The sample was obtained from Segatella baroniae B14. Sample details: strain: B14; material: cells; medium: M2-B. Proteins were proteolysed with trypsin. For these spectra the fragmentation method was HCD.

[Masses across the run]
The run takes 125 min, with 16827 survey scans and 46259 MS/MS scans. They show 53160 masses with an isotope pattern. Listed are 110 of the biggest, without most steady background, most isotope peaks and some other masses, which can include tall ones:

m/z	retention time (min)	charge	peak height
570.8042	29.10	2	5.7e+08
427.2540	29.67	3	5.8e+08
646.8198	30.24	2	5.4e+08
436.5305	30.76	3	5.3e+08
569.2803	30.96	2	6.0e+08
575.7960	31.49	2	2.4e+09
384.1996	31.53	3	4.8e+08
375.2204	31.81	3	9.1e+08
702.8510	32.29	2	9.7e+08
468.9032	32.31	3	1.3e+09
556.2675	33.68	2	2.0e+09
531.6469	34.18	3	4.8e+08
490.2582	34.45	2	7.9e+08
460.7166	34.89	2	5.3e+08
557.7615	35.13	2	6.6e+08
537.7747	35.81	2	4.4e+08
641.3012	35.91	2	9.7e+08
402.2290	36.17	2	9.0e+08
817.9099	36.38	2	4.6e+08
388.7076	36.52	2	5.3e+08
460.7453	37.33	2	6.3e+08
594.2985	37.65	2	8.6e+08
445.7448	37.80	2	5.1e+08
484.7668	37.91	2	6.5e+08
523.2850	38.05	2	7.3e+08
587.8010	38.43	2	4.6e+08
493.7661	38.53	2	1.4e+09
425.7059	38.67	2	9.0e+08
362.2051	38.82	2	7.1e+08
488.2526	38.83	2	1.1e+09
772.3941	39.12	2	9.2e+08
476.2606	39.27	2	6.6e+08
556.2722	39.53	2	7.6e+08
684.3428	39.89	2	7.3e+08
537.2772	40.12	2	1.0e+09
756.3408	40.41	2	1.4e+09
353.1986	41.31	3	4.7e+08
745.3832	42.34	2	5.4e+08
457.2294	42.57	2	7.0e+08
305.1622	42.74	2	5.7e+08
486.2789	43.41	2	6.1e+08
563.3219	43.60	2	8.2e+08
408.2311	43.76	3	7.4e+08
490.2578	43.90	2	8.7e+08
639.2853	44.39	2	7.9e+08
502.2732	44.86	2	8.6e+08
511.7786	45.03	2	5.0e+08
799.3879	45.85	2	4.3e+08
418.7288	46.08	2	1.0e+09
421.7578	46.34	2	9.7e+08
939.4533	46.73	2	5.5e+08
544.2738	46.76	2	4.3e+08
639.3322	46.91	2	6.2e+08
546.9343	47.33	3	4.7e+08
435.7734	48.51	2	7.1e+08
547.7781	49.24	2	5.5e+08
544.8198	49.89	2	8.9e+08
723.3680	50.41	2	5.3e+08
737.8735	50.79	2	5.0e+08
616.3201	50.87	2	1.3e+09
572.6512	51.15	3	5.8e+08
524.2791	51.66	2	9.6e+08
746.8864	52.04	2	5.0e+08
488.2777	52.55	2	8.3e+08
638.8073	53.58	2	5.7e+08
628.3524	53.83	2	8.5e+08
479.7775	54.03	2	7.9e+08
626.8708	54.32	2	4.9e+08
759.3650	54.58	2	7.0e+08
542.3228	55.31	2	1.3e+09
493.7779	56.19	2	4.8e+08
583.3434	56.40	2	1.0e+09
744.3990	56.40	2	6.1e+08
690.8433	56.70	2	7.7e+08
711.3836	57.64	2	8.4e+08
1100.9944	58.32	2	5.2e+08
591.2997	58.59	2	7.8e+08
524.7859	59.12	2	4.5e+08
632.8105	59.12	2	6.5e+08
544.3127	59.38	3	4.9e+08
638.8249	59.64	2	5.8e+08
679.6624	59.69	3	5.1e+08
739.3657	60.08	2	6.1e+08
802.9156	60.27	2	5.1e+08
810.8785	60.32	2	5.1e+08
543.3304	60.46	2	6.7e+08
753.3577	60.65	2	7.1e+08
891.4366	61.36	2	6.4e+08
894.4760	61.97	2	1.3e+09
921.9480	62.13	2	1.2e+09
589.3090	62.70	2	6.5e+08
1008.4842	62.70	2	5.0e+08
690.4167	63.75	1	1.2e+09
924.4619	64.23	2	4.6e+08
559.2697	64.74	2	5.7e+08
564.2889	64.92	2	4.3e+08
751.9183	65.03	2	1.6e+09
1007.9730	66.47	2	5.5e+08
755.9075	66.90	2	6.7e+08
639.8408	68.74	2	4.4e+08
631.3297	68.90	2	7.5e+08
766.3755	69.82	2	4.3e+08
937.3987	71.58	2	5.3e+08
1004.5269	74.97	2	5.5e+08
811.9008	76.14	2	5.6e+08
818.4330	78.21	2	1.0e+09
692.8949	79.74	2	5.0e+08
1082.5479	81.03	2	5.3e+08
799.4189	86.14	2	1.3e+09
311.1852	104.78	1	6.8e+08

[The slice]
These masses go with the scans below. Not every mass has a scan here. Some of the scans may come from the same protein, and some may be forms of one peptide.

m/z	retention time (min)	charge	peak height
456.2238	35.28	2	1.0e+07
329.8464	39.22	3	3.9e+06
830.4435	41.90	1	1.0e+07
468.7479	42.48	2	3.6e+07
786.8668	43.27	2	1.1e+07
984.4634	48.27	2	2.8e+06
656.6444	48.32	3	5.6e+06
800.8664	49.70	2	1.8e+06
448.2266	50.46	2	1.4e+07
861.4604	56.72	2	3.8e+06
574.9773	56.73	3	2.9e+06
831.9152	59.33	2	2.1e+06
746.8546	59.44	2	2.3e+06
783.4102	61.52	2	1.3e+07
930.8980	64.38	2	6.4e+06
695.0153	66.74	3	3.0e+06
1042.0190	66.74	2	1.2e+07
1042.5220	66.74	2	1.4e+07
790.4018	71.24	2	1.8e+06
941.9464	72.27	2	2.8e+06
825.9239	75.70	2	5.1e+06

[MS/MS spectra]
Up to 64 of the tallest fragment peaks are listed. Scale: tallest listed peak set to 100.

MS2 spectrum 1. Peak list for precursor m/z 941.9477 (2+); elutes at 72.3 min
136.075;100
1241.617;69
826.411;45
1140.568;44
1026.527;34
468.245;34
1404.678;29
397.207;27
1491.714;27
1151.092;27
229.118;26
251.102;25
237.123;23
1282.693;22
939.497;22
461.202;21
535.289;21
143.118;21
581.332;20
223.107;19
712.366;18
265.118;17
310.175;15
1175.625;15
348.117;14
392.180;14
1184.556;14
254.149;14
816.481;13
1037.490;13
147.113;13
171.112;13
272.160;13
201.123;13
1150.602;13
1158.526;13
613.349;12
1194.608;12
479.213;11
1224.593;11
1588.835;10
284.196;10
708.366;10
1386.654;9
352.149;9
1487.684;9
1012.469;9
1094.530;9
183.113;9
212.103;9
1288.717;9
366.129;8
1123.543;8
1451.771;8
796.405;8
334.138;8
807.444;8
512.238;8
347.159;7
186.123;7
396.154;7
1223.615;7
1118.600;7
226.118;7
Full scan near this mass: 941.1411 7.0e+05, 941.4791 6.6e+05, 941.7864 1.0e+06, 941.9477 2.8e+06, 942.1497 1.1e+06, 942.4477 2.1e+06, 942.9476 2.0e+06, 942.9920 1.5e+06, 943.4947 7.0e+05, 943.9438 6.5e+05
Proposed peptide: LDYSYTNSINMLASYK - very strong
Identified fragments:
136.075: imm(Y)
1241.617: y11
826.411: y7
1140.568: y10
1026.527: y9
468.245: y4
1404.678: y12
397.207: y3
1491.714: y13
229.118: b2
251.102: internal-YS
237.123: internal-YT-CO
939.497: y8
461.202: b4-H2O
581.332: y5
223.107: internal-YS-CO
712.366: y6
265.118: internal-YT
310.175: y2
348.117: internal-DYS-H2O
392.180: b3
254.149: internal-LAS-H2O
147.113: y1
272.160: internal-LAS
201.123: a2
479.213: b4
1224.593: y11-NH3
352.149: internal-SYT
366.129: internal-DYS
1123.543: y10-NH3
334.138: internal-SYT-H2O
1223.615: y11-H2O
Likely co-fragmented peptide: LGIITDISQM(ox)GGFPQYK [z=2] - b2 171.112, b3 284.196, y4 535.289, y10 1158.526, y13 1487.684

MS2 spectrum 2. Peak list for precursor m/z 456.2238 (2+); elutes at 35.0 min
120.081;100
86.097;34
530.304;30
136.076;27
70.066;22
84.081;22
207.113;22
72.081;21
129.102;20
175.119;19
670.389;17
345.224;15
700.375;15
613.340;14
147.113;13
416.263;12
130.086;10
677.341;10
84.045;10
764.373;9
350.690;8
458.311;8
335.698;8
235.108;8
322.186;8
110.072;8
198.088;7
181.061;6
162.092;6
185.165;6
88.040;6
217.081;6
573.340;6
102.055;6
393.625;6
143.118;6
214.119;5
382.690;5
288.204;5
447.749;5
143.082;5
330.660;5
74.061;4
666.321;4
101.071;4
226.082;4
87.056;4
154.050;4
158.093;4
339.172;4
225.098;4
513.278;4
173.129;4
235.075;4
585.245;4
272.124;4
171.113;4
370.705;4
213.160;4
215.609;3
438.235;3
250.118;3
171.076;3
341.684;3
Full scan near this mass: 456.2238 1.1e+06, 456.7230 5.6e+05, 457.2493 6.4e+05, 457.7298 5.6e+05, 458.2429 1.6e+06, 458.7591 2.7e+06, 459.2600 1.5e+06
Proposed peptide: FSM(ox)NAGLR - very strong
Identified fragments:
120.081: imm(F)
86.097: imm(L/I)
530.304: y5
207.113: a2
175.119: y1
345.224: y3
700.375: y7-CH4SO
613.340: y6-CH4SO
416.263: y4
677.341: y6
764.373: y7
350.690: y7-CH4SO(2+)
235.108: b2
143.118: internal-GL-CO
382.690: y7(2+)
288.204: y2
330.660: y6-NH3(2+)
87.056: imm(N)
158.093: y1-NH3
339.172: y6(2+)
513.278: y5-NH3
235.075: internal-SM(ox)
171.113: internal-GL

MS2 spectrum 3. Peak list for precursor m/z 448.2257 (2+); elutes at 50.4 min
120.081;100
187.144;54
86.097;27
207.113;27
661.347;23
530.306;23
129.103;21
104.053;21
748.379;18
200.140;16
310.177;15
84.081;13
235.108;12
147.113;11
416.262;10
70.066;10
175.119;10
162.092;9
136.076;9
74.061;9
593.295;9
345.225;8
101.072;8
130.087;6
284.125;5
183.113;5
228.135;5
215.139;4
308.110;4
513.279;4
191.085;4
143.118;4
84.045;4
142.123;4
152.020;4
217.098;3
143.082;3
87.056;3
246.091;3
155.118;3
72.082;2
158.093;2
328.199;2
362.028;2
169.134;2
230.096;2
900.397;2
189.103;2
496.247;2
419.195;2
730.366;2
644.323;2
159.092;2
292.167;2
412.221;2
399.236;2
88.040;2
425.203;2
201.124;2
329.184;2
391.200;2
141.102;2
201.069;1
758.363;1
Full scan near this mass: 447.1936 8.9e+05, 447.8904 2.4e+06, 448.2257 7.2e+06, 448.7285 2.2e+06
Relative to scan 2, the neutral mass is about 16.00 Da lighter. Recurring here: scan 2's b2, y1, y3, y4 and y5. Shifted by that mass: that scan's y6 to 661.347, y7 to 748.379.
Proposed peptide: FSMNAGLR - very strong
Identified fragments:
120.081: imm(F)
86.097: imm(L/I)
207.113: a2
661.347: y6
530.306: y5
104.053: imm(M)
748.379: y7
235.108: b2
416.262: y4
175.119: y1
345.225: y3
513.279: y5-NH3
217.098: b2-H2O
87.056: imm(N)
246.091: internal-MN
158.093: y1-NH3
328.199: y3-NH3
730.366: y7-H2O
644.323: y6-NH3
399.236: y4-NH3

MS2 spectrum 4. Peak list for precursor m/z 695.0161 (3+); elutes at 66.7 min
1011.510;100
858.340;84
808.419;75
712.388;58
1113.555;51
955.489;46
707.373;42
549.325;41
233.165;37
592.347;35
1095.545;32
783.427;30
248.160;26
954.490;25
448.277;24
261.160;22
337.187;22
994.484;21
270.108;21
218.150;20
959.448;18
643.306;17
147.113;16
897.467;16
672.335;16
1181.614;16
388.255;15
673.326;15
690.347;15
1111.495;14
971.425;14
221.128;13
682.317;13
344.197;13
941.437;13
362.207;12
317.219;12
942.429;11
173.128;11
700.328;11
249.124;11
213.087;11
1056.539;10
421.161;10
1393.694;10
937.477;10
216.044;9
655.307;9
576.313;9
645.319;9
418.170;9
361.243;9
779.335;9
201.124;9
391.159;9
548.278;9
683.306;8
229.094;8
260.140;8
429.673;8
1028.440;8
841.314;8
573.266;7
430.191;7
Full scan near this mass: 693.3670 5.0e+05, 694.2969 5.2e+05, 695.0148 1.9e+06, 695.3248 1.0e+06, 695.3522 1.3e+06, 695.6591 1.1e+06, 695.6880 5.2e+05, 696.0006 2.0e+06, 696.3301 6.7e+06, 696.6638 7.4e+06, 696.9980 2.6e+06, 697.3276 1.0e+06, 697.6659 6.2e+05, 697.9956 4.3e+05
Proposed peptide: IFTVDNPDGLGGNAYTSITK - very strong
Identified fragments:
1011.510: y10
712.388: y6
549.325: y5
233.165: a2
783.427: y7
248.160: y2
954.490: y9
448.277: y4
261.160: b2
994.484: y10-NH3
270.108: internal-PDG
959.448: b9
147.113: y1
897.467: y8
672.335: b6-H2O
1181.614: y12
673.326: b6-NH3
690.347: b6
221.128: internal-FT-CO
344.197: b3-H2O
941.437: b9-H2O
362.207: b3
942.429: b9-NH3
173.128: internal-TV-CO
249.124: internal-FT
213.087: internal-PD
1393.694: y14
361.243: y3
201.124: internal-TV
229.094: internal-GGN
430.191: internal-TVDN
Likely co-fragmented peptide: KLDNGDGC(cam)LGTFTDGFAVAK [z=3] - y2 218.150, y3 317.219, y4 388.255, y6 592.347, b6 643.306, b7 700.328, y7 707.373, y8 808.419, y9 955.489, y10 1056.539, y11 1113.555

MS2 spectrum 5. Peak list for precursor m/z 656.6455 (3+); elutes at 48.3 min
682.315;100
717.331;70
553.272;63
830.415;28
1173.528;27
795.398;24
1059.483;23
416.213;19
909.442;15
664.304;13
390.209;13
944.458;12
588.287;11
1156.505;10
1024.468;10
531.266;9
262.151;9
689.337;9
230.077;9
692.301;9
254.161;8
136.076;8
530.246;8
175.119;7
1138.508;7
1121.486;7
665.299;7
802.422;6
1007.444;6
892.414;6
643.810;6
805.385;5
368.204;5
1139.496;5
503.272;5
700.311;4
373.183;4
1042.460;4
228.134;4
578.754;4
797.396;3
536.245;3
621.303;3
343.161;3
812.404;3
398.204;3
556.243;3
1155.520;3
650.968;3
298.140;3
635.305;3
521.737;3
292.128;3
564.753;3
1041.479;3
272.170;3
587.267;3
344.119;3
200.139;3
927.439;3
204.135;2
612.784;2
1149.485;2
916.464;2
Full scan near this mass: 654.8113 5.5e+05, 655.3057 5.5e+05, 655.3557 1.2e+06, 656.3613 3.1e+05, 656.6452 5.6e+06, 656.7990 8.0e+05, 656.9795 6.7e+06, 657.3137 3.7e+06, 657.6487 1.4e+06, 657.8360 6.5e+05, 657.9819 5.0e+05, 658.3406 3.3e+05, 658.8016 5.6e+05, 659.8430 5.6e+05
Proposed peptide: RPNYGELNDNIEYQSR - very strong
Identified fragments:
682.315: y5
717.331: b6
553.272: y4
830.415: b7
1173.528: b10
795.398: y6
1059.483: b9
909.442: y7
664.304: y5-H2O
390.209: y3
944.458: b8
588.287: b5
1156.505: b10-NH3
1024.468: y8
531.266: b4
262.151: y2
689.337: a6
230.077: internal-ND
254.161: b2
136.076: imm(Y)
530.246: b9(2+)
175.119: y1
1138.508: y9
1121.486: y9-NH3
802.422: a7
1007.444: y8-NH3
892.414: y7-NH3
643.810: b11(2+)
368.204: b3
503.272: a4
700.311: b6-NH3
373.183: y3-NH3
1042.460: b9-NH3
228.134: internal-LN
578.754: b10-NH3(2+)
536.245: y4-NH3
343.161: internal-LND
812.404: b7-H2O
398.204: y6(2+)
1155.520: b10-H2O
650.968: precursor-NH3(3+)
521.737: b9-NH3(2+)
292.128: internal-YQ
1041.479: b9-H2O
587.267: b10(2+)
344.119: internal-NDN
200.139: internal-LN-CO
927.439: b8-NH3
916.464: a8

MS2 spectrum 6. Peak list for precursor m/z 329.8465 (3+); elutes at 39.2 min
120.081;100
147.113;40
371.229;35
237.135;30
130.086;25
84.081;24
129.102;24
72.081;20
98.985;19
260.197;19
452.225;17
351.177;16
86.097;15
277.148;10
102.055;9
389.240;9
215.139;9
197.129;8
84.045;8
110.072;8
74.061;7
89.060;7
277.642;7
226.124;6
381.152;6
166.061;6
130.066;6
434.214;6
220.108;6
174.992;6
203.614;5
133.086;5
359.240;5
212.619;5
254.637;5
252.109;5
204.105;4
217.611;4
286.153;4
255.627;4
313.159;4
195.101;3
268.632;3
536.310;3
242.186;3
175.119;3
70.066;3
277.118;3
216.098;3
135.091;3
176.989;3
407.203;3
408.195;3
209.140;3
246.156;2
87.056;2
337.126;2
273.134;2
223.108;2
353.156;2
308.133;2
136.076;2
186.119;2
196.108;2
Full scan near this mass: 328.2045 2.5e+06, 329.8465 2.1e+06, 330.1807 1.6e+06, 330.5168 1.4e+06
Proposed peptide: VHNTFELK - very strong
Identified fragments:
120.081: imm(F)
147.113: y1
371.229: y3-H2O
237.135: b2
130.086: y1-NH3
84.081: imm(K-NH3)
129.102: y1-H2O
72.081: imm(V)
260.197: y2
452.225: b4
351.177: b3
86.097: imm(L/I)
102.055: imm(E)
389.240: y3
84.045: imm(E-H2O)
110.072: imm(H)
74.061: y1(2+)
434.214: b4-H2O
252.109: internal-HN
217.611: b4-H2O(2+)
536.310: y4
242.186: y2-H2O
277.118: internal-FE
216.098: internal-NT
209.140: a2
87.056: imm(N)
353.156: internal-HNT
186.119: y3-H2O(2+)

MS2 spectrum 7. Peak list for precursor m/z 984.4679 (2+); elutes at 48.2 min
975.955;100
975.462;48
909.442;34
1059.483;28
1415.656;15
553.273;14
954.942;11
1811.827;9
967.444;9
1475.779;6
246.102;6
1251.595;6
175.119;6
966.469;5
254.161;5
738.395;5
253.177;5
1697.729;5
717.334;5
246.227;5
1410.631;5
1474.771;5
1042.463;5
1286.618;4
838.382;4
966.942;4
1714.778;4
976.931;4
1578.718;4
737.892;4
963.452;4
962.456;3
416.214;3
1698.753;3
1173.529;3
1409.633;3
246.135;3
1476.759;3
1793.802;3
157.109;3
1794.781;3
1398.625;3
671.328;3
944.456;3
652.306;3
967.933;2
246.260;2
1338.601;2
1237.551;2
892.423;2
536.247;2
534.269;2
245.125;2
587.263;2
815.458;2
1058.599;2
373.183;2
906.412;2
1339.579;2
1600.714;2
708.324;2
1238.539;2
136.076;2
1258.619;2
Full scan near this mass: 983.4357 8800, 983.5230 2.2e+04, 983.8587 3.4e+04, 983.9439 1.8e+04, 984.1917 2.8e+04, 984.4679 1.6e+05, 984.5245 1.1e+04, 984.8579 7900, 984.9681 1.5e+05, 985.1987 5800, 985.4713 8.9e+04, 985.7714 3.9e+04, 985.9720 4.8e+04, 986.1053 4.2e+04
Same neutral mass as scan 5, at another charge and at about the same time. The peaks in common include that scan's b6, b8, b9, b10, b10(2+), y1, y4 and y7.
Proposed peptide: RPNYGELNDNIEYQSR - very strong
Identified fragments:
975.955: precursor-NH3(2+)
975.462: precursor-H2O(2+)
909.442: y7
1059.483: b9
1415.656: b12
553.273: y4
1811.827: y15
1251.595: y10
175.119: y1
254.161: b2
1697.729: y14-NH3
717.334: b6
1042.463: b9-NH3
1286.618: b11
1714.778: y14
1578.718: b13
1173.529: b10
1793.802: b15
157.109: y1-H2O
1794.781: y15-NH3
1398.625: b12-NH3
944.456: b8
892.423: y7-NH3
536.247: y4-NH3
245.125: y2-NH3
587.263: b10(2+)
373.183: y3-NH3
906.412: y15(2+)
1600.714: y13
708.324: b12(2+)
136.076: imm(Y)
1258.619: a11

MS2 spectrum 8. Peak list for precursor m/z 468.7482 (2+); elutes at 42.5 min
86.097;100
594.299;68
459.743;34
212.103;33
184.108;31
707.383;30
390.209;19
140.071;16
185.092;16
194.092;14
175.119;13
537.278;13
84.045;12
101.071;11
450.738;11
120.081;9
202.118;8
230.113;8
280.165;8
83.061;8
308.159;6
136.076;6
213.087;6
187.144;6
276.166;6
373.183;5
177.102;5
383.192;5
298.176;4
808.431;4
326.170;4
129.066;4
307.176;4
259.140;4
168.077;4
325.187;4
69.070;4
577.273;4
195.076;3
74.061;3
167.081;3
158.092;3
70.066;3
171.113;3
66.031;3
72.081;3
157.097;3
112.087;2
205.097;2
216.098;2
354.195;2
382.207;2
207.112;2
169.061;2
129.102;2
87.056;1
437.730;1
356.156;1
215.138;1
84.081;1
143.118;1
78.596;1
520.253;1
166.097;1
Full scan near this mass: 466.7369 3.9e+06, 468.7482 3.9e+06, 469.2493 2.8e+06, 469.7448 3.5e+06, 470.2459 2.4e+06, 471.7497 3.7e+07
Proposed peptide: QTIGFNTR - very strong
Identified fragments:
86.097: imm(L/I)
594.299: y5
459.743: precursor-H2O(2+)
212.103: b2-H2O
707.383: y6
390.209: y3
175.119: y1
537.278: y4
84.045: imm(Q-NH3)
101.071: a1
120.081: imm(F)
202.118: a2
230.113: b2
213.087: b2-NH3
187.144: internal-TI-CO
276.166: y2
373.183: y3-NH3
177.102: internal-GF-CO
383.192: b4-NH3
808.431: y7
326.170: b3-NH3
259.140: y2-NH3
325.187: b3-H2O
577.273: y5-NH3
74.061: imm(T)
158.092: y1-NH3
171.113: internal-IG
112.087: imm(R-NH3)
205.097: internal-GF
216.098: internal-NT
354.195: y6(2+)
382.207: b4-H2O
87.056: imm(N)
215.138: internal-TI
143.118: internal-IG-CO
520.253: y4-NH3

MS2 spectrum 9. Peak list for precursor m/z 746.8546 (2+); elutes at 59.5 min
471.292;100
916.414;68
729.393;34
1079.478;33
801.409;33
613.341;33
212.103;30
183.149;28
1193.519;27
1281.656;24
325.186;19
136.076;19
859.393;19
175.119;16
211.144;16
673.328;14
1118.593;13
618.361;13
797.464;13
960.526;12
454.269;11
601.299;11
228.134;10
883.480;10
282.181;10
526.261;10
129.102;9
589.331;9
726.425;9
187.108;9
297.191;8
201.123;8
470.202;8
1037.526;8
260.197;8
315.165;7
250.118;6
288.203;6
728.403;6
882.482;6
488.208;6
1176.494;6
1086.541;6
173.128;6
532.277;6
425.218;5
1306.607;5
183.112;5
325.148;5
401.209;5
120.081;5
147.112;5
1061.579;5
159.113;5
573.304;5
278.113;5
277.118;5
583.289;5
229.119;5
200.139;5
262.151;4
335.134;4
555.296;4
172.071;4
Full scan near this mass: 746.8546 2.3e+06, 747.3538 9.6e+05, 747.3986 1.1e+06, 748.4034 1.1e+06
Proposed peptide: VSLNYGGEFTYSR - very strong
Identified fragments:
916.414: y8
1079.478: y9
1193.519: y10
136.076: imm(Y)
859.393: y7
175.119: y1
673.328: y5
282.181: b3-H2O
526.261: y4
187.108: b2
315.165: internal-SLN
1176.494: y10-NH3
425.218: y3
1306.607: y11
120.081: imm(F)
159.113: a2
278.113: internal-YGG
262.151: y2
335.134: internal-NYG

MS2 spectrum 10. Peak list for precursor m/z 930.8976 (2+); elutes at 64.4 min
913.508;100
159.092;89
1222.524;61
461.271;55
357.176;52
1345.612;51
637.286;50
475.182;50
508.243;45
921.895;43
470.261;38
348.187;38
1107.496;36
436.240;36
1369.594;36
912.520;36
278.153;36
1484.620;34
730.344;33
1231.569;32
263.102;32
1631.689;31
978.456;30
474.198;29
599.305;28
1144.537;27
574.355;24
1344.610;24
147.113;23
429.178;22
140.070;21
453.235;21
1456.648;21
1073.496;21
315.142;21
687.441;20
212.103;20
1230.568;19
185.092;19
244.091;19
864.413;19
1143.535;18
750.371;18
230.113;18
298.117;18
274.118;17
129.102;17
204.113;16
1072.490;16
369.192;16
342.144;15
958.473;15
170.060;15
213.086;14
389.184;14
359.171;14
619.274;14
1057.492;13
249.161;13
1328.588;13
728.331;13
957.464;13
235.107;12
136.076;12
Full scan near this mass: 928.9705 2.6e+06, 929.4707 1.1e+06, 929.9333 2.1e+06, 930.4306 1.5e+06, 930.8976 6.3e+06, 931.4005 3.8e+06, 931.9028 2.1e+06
Proposed peptide: QTFDFDENNIETEMK - very strong
Identified fragments:
1222.524: y10
357.176: internal-NIE
637.286: y5
475.182: b4-NH3
508.243: y4
921.895: precursor-H2O(2+)
1107.496: y9
1369.594: y11
278.153: y2
1484.620: y12
1631.689: y13
978.456: y8
474.198: b4-H2O
147.113: y1
212.103: b2-H2O
864.413: y7
750.371: y6
230.113: b2
129.102: y1-H2O
213.086: b2-NH3
389.184: y3-H2O
359.171: b3-H2O
619.274: y5-H2O
Likely co-fragmented peptide: ISWQNSADNIMYSTTK [z=2] - y4 436.240, y5 599.305, y6 730.344, y8 957.464, y10 1143.535, y11 1230.568, y12 1344.610

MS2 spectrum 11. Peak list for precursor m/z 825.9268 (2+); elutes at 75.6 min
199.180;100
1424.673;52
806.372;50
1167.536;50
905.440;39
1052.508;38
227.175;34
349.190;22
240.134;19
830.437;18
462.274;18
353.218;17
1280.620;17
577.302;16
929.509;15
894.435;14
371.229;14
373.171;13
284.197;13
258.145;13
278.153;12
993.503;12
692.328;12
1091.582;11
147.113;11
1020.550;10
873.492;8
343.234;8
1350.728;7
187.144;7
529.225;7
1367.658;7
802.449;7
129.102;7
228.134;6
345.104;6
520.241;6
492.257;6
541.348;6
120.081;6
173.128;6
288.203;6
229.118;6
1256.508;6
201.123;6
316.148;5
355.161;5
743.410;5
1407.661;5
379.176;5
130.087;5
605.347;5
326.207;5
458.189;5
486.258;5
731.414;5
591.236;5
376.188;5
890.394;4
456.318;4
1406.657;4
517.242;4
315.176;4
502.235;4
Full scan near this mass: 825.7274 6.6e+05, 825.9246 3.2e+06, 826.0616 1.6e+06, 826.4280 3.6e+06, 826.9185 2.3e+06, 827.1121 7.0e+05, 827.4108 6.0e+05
Proposed peptide: LIGSLDFVNDDIAMK - very strong
Identified fragments:
199.180: a2
1424.673: y13
806.372: y7
1167.536: y10
905.440: y8
1052.508: y9
227.175: b2
349.190: y3
240.134: internal-IGS-H2O
462.274: y4
353.218: b4-H2O
1280.620: y11
577.302: y5
371.229: b4
373.171: internal-GSLD
284.197: b3
258.145: internal-IGS
278.153: y2
692.328: y6
147.113: y1
343.234: a4
1367.658: y12
129.102: y1-H2O
345.104: internal-NDD
120.081: imm(F)
173.128: internal-SL-CO
229.118: internal-LD
201.123: internal-SL
316.148: internal-SLD
1407.661: y13-H2O iso1
130.087: y1-NH3
458.189: internal-NDDI
376.188: internal-LDF
1406.657: y13-H2O

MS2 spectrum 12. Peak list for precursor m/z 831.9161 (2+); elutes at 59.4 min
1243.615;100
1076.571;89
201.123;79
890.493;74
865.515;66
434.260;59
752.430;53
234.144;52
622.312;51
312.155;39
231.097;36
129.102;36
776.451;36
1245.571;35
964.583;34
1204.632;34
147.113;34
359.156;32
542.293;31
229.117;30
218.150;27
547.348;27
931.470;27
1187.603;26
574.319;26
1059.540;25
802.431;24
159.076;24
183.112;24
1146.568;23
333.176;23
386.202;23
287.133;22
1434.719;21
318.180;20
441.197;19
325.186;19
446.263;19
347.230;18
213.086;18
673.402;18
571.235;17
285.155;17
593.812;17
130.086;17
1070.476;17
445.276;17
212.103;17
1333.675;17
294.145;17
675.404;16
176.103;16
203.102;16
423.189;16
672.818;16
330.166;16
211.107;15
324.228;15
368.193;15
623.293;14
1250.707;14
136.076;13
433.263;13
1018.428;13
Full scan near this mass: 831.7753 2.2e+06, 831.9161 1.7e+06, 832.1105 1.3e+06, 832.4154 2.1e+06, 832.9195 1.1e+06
Proposed peptide: EVTEQWNTQLSLSK - very strong
Identified fragments:
1076.571: y9
201.123: a2
890.493: y8
434.260: y4
234.144: y2
312.155: b3-H2O
231.097: internal-TE
129.102: y1-H2O
776.451: y7
1204.632: y10
147.113: y1
359.156: internal-TEQ
229.117: b2
547.348: y5
1187.603: y10-NH3
1059.540: y9-NH3
1434.719: y12
441.197: b4-H2O
347.230: y3
213.086: internal-TE-H2O
593.812: y10-H2O(2+)
130.086: y1-NH3
1333.675: y11
675.404: y6
203.102: internal-TE-CO
330.166: b3
211.107: b2-H2O

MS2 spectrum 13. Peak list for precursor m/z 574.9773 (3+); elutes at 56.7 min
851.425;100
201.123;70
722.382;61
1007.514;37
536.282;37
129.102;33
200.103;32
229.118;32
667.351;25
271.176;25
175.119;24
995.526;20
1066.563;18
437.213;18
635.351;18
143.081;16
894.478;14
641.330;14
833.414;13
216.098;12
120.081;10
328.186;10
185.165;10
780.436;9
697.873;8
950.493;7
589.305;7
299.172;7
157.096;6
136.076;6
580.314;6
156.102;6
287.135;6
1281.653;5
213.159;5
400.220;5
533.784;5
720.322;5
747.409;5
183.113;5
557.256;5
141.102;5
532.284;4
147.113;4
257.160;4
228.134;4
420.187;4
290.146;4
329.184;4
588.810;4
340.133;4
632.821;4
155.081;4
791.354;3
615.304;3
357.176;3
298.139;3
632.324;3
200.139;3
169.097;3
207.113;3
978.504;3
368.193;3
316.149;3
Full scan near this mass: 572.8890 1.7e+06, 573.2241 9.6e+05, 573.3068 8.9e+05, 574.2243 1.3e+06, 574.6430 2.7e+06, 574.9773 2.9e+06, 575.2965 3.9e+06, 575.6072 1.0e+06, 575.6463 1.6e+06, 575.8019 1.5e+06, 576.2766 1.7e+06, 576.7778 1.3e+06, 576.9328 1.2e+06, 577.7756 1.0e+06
Proposed peptide: DIVLSQATNISNYKR selected as M+1 - very strong
Identified fragments:
201.123: a2
229.118: b2
667.351: y5
175.119: y1
995.526: y8
1066.563: y9
894.478: y7
641.330: y11(2+)
328.186: b3
780.436: y6
697.873: y12(2+)
589.305: y10-NH3(2+)
136.076: imm(Y)
580.314: y4
287.135: internal-SQA
1281.653: y11
400.220: internal-LSQA
533.784: y9(2+)
747.409: y13(2+)
329.184: internal-LSQ
588.810: y10-H2O(2+)
632.821: y11-NH3(2+)
632.324: y11-H2O(2+)
978.504: y8-NH3

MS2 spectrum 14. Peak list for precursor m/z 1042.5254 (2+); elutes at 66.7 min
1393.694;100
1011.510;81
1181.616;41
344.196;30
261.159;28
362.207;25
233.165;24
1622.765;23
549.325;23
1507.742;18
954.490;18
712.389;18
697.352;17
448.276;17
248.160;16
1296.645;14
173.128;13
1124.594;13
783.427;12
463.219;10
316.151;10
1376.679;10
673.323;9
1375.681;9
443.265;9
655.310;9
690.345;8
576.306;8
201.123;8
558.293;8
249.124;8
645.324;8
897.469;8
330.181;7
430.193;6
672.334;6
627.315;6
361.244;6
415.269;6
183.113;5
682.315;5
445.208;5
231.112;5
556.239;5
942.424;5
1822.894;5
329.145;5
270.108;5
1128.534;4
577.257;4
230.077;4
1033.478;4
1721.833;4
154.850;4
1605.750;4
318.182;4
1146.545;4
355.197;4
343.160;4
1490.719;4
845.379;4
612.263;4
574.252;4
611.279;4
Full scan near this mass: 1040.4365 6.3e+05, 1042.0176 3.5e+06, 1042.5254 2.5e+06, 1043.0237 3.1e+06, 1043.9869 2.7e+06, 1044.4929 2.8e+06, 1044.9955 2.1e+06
Proposed peptide: IFTVDNPDGLGGNAYTSITK selected as M+1 - very strong
Identified fragments:
1393.694: y14
1011.510: y10
1181.616: y12
344.196: b3-H2O
261.159: b2
362.207: b3
233.165: a2
1622.765: y16
549.325: y5
1507.742: y15
954.490: y9
712.389: y6
697.352: y14(2+)
448.276: y4
248.160: y2
1296.645: y13
173.128: internal-TV-CO
1124.594: y11
783.427: y7
463.219: internal-FTVD
316.151: internal-TVD
1376.679: y14-NH3
673.323: b6-NH3
1375.681: y14-H2O
443.265: b4-H2O
690.345: b6
576.306: b5
201.123: internal-TV
558.293: b5-H2O
249.124: internal-FT
897.469: y8
430.193: internal-TVDN
672.334: b6-H2O
361.244: y3
183.113: internal-TV-H2O
231.112: internal-FT-H2O
942.424: b9-NH3
1822.894: y18
329.145: internal-VDN
270.108: internal-PDG
230.077: internal-DN
1721.833: y17
1605.750: y16-NH3
343.160: internal-DGLG
1490.719: y15-NH3

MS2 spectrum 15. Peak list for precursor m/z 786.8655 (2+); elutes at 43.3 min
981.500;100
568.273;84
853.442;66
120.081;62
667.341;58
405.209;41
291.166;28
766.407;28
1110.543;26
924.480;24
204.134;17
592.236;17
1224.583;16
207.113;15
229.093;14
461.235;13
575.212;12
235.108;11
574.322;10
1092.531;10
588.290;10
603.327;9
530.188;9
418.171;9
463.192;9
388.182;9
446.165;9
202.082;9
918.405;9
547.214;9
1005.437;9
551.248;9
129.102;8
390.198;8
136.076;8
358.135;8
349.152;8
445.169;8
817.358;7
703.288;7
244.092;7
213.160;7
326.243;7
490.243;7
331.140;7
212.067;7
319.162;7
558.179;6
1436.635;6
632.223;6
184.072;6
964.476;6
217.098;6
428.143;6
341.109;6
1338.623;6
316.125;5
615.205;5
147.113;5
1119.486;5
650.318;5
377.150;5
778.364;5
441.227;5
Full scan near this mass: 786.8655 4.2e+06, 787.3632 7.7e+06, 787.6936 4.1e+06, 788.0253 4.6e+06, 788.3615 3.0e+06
Proposed peptide: FSNNEGASVVYNSGK - very strong
Identified fragments:
981.500: y10
568.273: y5
853.442: y8
120.081: imm(F)
667.341: y6
405.209: y4
291.166: y3
766.407: y7
1110.543: y11
924.480: y9
204.134: y2
592.236: b5
1224.583: y12
207.113: a2
229.093: internal-NN
575.212: b5-NH3
235.108: b2
1092.531: y11-H2O
463.192: b4
388.182: y4-NH3
446.165: b4-NH3
202.082: internal-SN
551.248: y5-NH3
129.102: y1-H2O
136.076: imm(Y)
358.135: internal-NNE
349.152: b3
445.169: internal-SNNE
244.092: internal-NE
331.140: b3-H2O
184.072: internal-SN-H2O
964.476: y10-NH3
217.098: b2-H2O
1338.623: y13
316.125: internal-SNN
147.113: y1
650.318: y6-NH3
Likely co-fragmented peptide: QGAHIIYQDTNNSTNDFHER [z=3] - y4 588.290, y6 817.358, y7 918.405, y8 1005.437, y9 1119.486

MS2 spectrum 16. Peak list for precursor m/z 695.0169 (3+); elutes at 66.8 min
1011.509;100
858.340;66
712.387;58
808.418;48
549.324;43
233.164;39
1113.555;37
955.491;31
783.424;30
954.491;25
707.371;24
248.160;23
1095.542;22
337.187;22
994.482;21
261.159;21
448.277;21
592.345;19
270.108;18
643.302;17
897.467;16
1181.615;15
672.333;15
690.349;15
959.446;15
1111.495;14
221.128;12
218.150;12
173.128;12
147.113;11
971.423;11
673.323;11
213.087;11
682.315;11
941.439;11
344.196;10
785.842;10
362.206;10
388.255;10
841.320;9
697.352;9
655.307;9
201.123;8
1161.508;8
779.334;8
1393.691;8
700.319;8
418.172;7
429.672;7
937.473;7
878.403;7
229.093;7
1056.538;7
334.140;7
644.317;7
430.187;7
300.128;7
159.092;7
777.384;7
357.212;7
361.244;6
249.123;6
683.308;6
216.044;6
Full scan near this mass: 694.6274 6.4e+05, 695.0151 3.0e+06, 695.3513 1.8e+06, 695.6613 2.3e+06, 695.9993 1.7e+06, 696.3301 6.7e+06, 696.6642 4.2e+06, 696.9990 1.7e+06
The same precursor as scan 4 and at about the same time. Recurring here: that scan's y5, y6, y7, y8, y9, y10, y12 and y14.
Proposed peptide: IFTVDNPDGLGGNAYTSITK - very strong
Identified fragments:
1011.509: y10
712.387: y6
549.324: y5
233.164: a2
783.424: y7
954.491: y9
248.160: y2
994.482: y10-NH3
261.159: b2
448.277: y4
270.108: internal-PDG
897.467: y8
1181.615: y12
672.333: b6-H2O
690.349: b6
959.446: b9
221.128: internal-FT-CO
173.128: internal-TV-CO
147.113: y1
673.323: b6-NH3
213.087: internal-PD
941.439: b9-H2O
344.196: b3-H2O
362.206: b3
697.352: y14(2+)
201.123: internal-TV
1393.691: y14
229.093: internal-GGN
300.128: internal-GGNA
361.244: y3
249.123: internal-FT
Likely co-fragmented peptide: KLDNGDGC(cam)LGTFTDGFAVAK [z=3] - y2 218.150, b3 357.212, y4 388.255, y6 592.345, b6 643.302, y7 707.371, y8 808.418, y9 955.491, y10 1056.538, y11 1113.555

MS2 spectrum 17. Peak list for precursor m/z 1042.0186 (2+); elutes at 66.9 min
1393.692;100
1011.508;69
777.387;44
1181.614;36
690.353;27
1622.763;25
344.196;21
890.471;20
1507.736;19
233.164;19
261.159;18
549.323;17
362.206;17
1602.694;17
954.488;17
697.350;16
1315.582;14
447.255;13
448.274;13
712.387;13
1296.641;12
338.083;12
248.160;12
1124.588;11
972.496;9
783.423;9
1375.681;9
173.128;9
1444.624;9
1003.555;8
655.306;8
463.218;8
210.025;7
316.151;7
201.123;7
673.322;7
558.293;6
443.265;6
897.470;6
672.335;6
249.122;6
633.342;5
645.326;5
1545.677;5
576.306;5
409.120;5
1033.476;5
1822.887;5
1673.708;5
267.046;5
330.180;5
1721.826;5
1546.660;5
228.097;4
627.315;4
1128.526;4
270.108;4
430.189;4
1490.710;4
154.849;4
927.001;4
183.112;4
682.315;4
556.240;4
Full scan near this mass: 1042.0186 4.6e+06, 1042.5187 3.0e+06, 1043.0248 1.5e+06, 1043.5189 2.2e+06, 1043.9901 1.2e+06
The same neutral mass as scan 4, in a different charge state and at about the same time. Recurring here: scan 4's y5, y6, y7, y8, y9, y10, y12 and y14.
Proposed peptide: IFTVDNPDGLGGNAYTSITK - very strong
Identified fragments:
1393.692: y14
1011.508: y10
1181.614: y12
1622.763: y16
344.196: b3-H2O
1507.736: y15
233.164: a2
261.159: b2
549.323: y5
362.206: b3
954.488: y9
697.350: y14(2+)
448.274: y4
712.387: y6
1296.641: y13
248.160: y2
1124.588: y11
783.423: y7
1375.681: y14-H2O
173.128: internal-TV-CO
463.218: internal-FTVD
316.151: internal-TVD
201.123: internal-TV
673.322: b6-NH3
558.293: b5-H2O
443.265: b4-H2O
897.470: y8
672.335: b6-H2O
249.122: internal-FT
576.306: b5
1822.887: y18
1721.826: y17
270.108: internal-PDG
430.189: internal-TVDN
1490.710: y15-NH3
183.112: internal-TV-H2O

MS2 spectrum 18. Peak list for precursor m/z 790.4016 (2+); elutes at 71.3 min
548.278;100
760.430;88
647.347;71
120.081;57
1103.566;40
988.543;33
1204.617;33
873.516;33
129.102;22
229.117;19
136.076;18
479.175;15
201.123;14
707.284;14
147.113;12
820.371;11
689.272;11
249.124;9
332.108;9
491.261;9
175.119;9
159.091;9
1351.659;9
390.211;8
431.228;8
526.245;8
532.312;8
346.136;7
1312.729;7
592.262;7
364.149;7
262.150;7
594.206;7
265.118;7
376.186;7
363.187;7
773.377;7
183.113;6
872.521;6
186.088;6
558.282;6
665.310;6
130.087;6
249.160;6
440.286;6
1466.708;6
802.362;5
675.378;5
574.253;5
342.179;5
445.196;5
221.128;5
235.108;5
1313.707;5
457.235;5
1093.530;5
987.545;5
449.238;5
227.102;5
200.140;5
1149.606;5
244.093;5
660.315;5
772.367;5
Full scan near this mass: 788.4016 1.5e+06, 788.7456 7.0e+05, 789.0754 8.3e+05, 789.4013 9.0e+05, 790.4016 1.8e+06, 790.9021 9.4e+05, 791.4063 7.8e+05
Proposed peptide: LDFTDDILVGTQSR - very strong
Identified fragments:
548.278: y5
760.430: y7
647.347: y6
120.081: imm(F)
1103.566: y10
988.543: y9
1204.617: y11
873.516: y8
229.117: b2
479.175: internal-DFTD
201.123: a2
707.284: b6
820.371: b7
689.272: b6-H2O
249.124: internal-FT
332.108: internal-TDD
491.261: y4
175.119: y1
390.211: y3
592.262: b5
364.149: internal-DFT
262.150: y2
376.186: b3
1466.708: y13
802.362: b7-H2O
574.253: b5-H2O
221.128: internal-FT-CO

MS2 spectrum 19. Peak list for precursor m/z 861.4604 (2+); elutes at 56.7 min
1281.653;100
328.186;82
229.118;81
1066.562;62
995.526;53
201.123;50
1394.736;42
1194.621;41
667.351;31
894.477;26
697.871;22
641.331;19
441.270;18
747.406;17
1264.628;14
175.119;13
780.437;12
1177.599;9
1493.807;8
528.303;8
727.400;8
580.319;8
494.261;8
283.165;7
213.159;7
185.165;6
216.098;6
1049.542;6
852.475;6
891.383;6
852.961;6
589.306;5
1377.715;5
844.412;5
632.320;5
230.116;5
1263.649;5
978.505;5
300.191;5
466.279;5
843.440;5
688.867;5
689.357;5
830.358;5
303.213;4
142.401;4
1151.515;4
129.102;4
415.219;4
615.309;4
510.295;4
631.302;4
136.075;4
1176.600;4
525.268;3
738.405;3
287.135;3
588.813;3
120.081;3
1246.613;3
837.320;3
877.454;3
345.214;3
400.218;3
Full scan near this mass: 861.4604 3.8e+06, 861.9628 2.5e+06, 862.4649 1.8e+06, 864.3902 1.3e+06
Proposed peptide: DIVLSQATNISNYKR - very strong
Identified fragments:
1281.653: y11
328.186: b3
229.118: b2
1066.562: y9
995.526: y8
201.123: a2
1394.736: y12
1194.621: y10
667.351: y5
894.477: y7
697.871: y12(2+)
641.331: y11(2+)
441.270: b4
747.406: y13(2+)
1264.628: y11-NH3
175.119: y1
780.437: y6
1177.599: y10-NH3
1493.807: y13
528.303: b5
727.400: b7
580.319: y4
213.159: internal-IV
185.165: internal-IV-CO
216.098: internal-SQ
1049.542: y9-NH3
589.306: y10-NH3(2+)
1377.715: y12-NH3
632.320: y11-H2O(2+)
1263.649: y11-H2O
978.505: y8-NH3
300.191: a3
466.279: y3
688.867: y12-H2O(2+)
689.357: y12-NH3(2+)
303.213: y2
510.295: b5-H2O
136.075: imm(Y)
1176.600: y10-H2O
525.268: y9-NH3(2+)
738.405: y13-H2O(2+)
287.135: internal-SQA
588.813: y10-H2O(2+)
877.454: y7-NH3
400.218: internal-LSQA

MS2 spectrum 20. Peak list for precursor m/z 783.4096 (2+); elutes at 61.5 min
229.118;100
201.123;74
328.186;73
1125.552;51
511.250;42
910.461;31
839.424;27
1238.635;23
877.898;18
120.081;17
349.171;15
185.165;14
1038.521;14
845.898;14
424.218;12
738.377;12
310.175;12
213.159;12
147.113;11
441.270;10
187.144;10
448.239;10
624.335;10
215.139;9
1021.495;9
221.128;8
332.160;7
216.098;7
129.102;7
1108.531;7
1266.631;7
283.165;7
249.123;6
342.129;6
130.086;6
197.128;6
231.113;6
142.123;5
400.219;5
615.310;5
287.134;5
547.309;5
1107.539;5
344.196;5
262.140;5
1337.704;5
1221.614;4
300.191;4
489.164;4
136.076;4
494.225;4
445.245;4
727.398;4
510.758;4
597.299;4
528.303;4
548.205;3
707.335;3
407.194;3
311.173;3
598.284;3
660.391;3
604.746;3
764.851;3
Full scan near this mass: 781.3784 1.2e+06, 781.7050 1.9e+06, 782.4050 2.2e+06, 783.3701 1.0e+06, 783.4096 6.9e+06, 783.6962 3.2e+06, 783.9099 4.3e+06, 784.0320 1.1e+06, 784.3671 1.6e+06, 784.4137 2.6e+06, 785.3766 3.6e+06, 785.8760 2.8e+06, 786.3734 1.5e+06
Against scan 19, this peptide measures about 156.10 Da lighter. The peaks in common include that scan's b2, b3, b4, b5 and b7. Moved by the same mass: that scan's y2 to 147.113 (y1 here), y3 to 310.175 (y2 here), y4 to 424.218 (y3 here), y5 to 511.250 (y4 here), y6 to 624.335 (y5 here).
Proposed peptide: DIVLSQATNISNYK - very strong
Identified fragments:
229.118: b2
201.123: a2
328.186: b3
1125.552: y10
511.250: y4
910.461: y8
839.424: y7
1238.635: y11
185.165: internal-IV-CO
1038.521: y9
424.218: y3
738.377: y6
310.175: y2
213.159: internal-IV
147.113: y1
441.270: b4
624.335: y5
1021.495: y9-NH3
216.098: internal-SQ
129.102: y1-H2O
1108.531: y10-NH3
130.086: y1-NH3
400.219: internal-LSQA
287.134: internal-SQA
1107.539: y10-H2O
1337.704: y12
1221.614: y11-NH3
300.191: a3
136.076: imm(Y)
494.225: y4-NH3
727.398: b7
510.758: y9-H2O(2+)
528.303: b5
407.194: y3-NH3

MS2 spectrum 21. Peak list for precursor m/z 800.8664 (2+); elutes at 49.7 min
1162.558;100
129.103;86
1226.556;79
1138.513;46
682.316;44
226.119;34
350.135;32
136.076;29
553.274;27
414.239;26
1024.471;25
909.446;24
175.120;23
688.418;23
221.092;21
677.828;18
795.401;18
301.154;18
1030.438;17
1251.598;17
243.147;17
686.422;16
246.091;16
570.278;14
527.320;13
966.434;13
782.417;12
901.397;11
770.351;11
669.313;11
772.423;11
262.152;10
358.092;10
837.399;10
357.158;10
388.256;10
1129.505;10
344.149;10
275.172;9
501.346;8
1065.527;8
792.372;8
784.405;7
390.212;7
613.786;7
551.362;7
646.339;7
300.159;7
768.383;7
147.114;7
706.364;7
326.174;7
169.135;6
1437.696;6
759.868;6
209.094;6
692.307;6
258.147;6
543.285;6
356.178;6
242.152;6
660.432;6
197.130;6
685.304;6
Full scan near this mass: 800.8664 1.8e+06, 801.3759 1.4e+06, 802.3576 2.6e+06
Compared with scan 5, this peptide measures about 367.20 Da lighter. Recurring here: scan 5's y2, y3, y4, y5, y6, y7, y8 and y9. Moved by the same mass: scan 5's b5 to 221.092 (b2 here), b6 to 350.135 (b3 here).
Proposed peptide: YGELNDNIEYQSR - very strong
Identified fragments:
1138.513: y9
682.316: y5
350.135: b3
136.076: imm(Y)
553.274: y4
1024.471: y8
909.446: y7
175.120: y1
221.092: b2
795.401: y6
1251.598: y10
262.152: y2
390.212: y3

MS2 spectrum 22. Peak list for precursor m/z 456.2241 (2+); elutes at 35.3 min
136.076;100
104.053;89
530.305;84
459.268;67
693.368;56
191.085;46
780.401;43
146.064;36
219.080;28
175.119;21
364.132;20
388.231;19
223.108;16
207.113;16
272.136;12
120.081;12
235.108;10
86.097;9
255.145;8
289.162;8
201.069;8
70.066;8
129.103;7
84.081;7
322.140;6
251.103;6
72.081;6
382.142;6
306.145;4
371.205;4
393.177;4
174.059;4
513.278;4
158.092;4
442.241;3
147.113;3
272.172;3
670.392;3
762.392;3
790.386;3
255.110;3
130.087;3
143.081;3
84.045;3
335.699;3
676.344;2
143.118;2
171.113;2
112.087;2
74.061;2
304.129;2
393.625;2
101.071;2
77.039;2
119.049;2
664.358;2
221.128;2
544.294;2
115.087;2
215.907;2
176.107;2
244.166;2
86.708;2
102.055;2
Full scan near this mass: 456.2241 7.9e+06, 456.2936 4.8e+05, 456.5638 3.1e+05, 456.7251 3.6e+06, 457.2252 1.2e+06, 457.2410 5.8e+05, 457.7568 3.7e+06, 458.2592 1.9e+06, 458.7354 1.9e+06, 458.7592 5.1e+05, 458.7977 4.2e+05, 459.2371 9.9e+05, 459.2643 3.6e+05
Proposed peptide: FSM(ox)NAGLR - very weak; else FSM(ox)ANGLR - very weak; else YAM(ox)QNIR - very weak
Identified fragments under the best match:
104.053: imm(M)
530.305: y5
175.119: y1
364.132: b3-H2O
207.113: a2
120.081: imm(F)
235.108: b2
86.097: imm(L/I)
382.142: b3
513.278: y5-NH3
158.092: y1-NH3
112.087: imm(R-NH3)

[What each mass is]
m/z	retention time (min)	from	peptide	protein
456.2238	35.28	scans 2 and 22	FSM(ox)NAGLR	Outer membrane protein beta-barrel domain-containing protein (D8E0N5)
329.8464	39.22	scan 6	VHNTFELK	Outer membrane protein beta-barrel domain-containing protein (D8E0N5)
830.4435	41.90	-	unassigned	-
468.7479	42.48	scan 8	QTIGFNTR	Outer membrane protein beta-barrel domain-containing protein (D8E0N5)
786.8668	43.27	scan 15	FSNNEGASVVYNSGK	Outer membrane protein beta-barrel domain-containing protein (D8E0N5)
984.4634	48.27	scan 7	RPNYGELNDNIEYQSR	Outer membrane protein beta-barrel domain-containing protein (D8E0N5)
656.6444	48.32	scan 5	RPNYGELNDNIEYQSR	Outer membrane protein beta-barrel domain-containing protein (D8E0N5)
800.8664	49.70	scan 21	YGELNDNIEYQSR	Outer membrane protein beta-barrel domain-containing protein (D8E0N5)
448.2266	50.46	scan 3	FSMNAGLR	Outer membrane protein beta-barrel domain-containing protein (D8E0N5)
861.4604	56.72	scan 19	DIVLSQATNISNYKR	Outer membrane protein beta-barrel domain-containing protein (D8E0N5)
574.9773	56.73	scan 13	DIVLSQATNISNYKR selected as M+1	Outer membrane protein beta-barrel domain-containing protein (D8E0N5)
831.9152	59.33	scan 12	EVTEQWNTQLSLSK	Outer membrane protein beta-barrel domain-containing protein (D8E0N5)
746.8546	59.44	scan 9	VSLNYGGEFTYSR	Outer membrane protein beta-barrel domain-containing protein (D8E0N5)
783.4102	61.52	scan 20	DIVLSQATNISNYK	Outer membrane protein beta-barrel domain-containing protein (D8E0N5)
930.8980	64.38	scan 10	QTFDFDENNIETEMK	Outer membrane protein beta-barrel domain-containing protein (D8E0N5)
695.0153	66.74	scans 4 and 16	IFTVDNPDGLGGNAYTSITK	Outer membrane protein beta-barrel domain-containing protein (D8E0N5)
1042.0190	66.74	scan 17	IFTVDNPDGLGGNAYTSITK	Outer membrane protein beta-barrel domain-containing protein (D8E0N5)
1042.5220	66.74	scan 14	IFTVDNPDGLGGNAYTSITK selected as M+1	Outer membrane protein beta-barrel domain-containing protein (D8E0N5)
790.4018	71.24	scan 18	LDFTDDILVGTQSR	Outer membrane protein beta-barrel domain-containing protein (D8E0N5)
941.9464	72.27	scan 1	LDYSYTNSINMLASYK	Outer membrane protein beta-barrel domain-containing protein (D8E0N5)
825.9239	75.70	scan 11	LIGSLDFVNDDIAMK	Outer membrane protein beta-barrel domain-containing protein (D8E0N5)

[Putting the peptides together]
- Scans 1, 2, 3, 4, 5, 6, 7, 8, 9, 10, 11, 12, 13, 14, 15, 16, 17, 18, 19, 20 and 21: 15 peptides of Outer membrane protein beta-barrel domain-containing protein (PBR_0862, D8E0N5, Segatella baroniae). These scans cover residues 21-40, 44-58, 117-124, 179-192, 229-241, 244-258, 282-289, 340-355, 365-380, 384-398, 407-421, 468-475 and 496-509 of its 578 residues. Scan 22 may belong here too.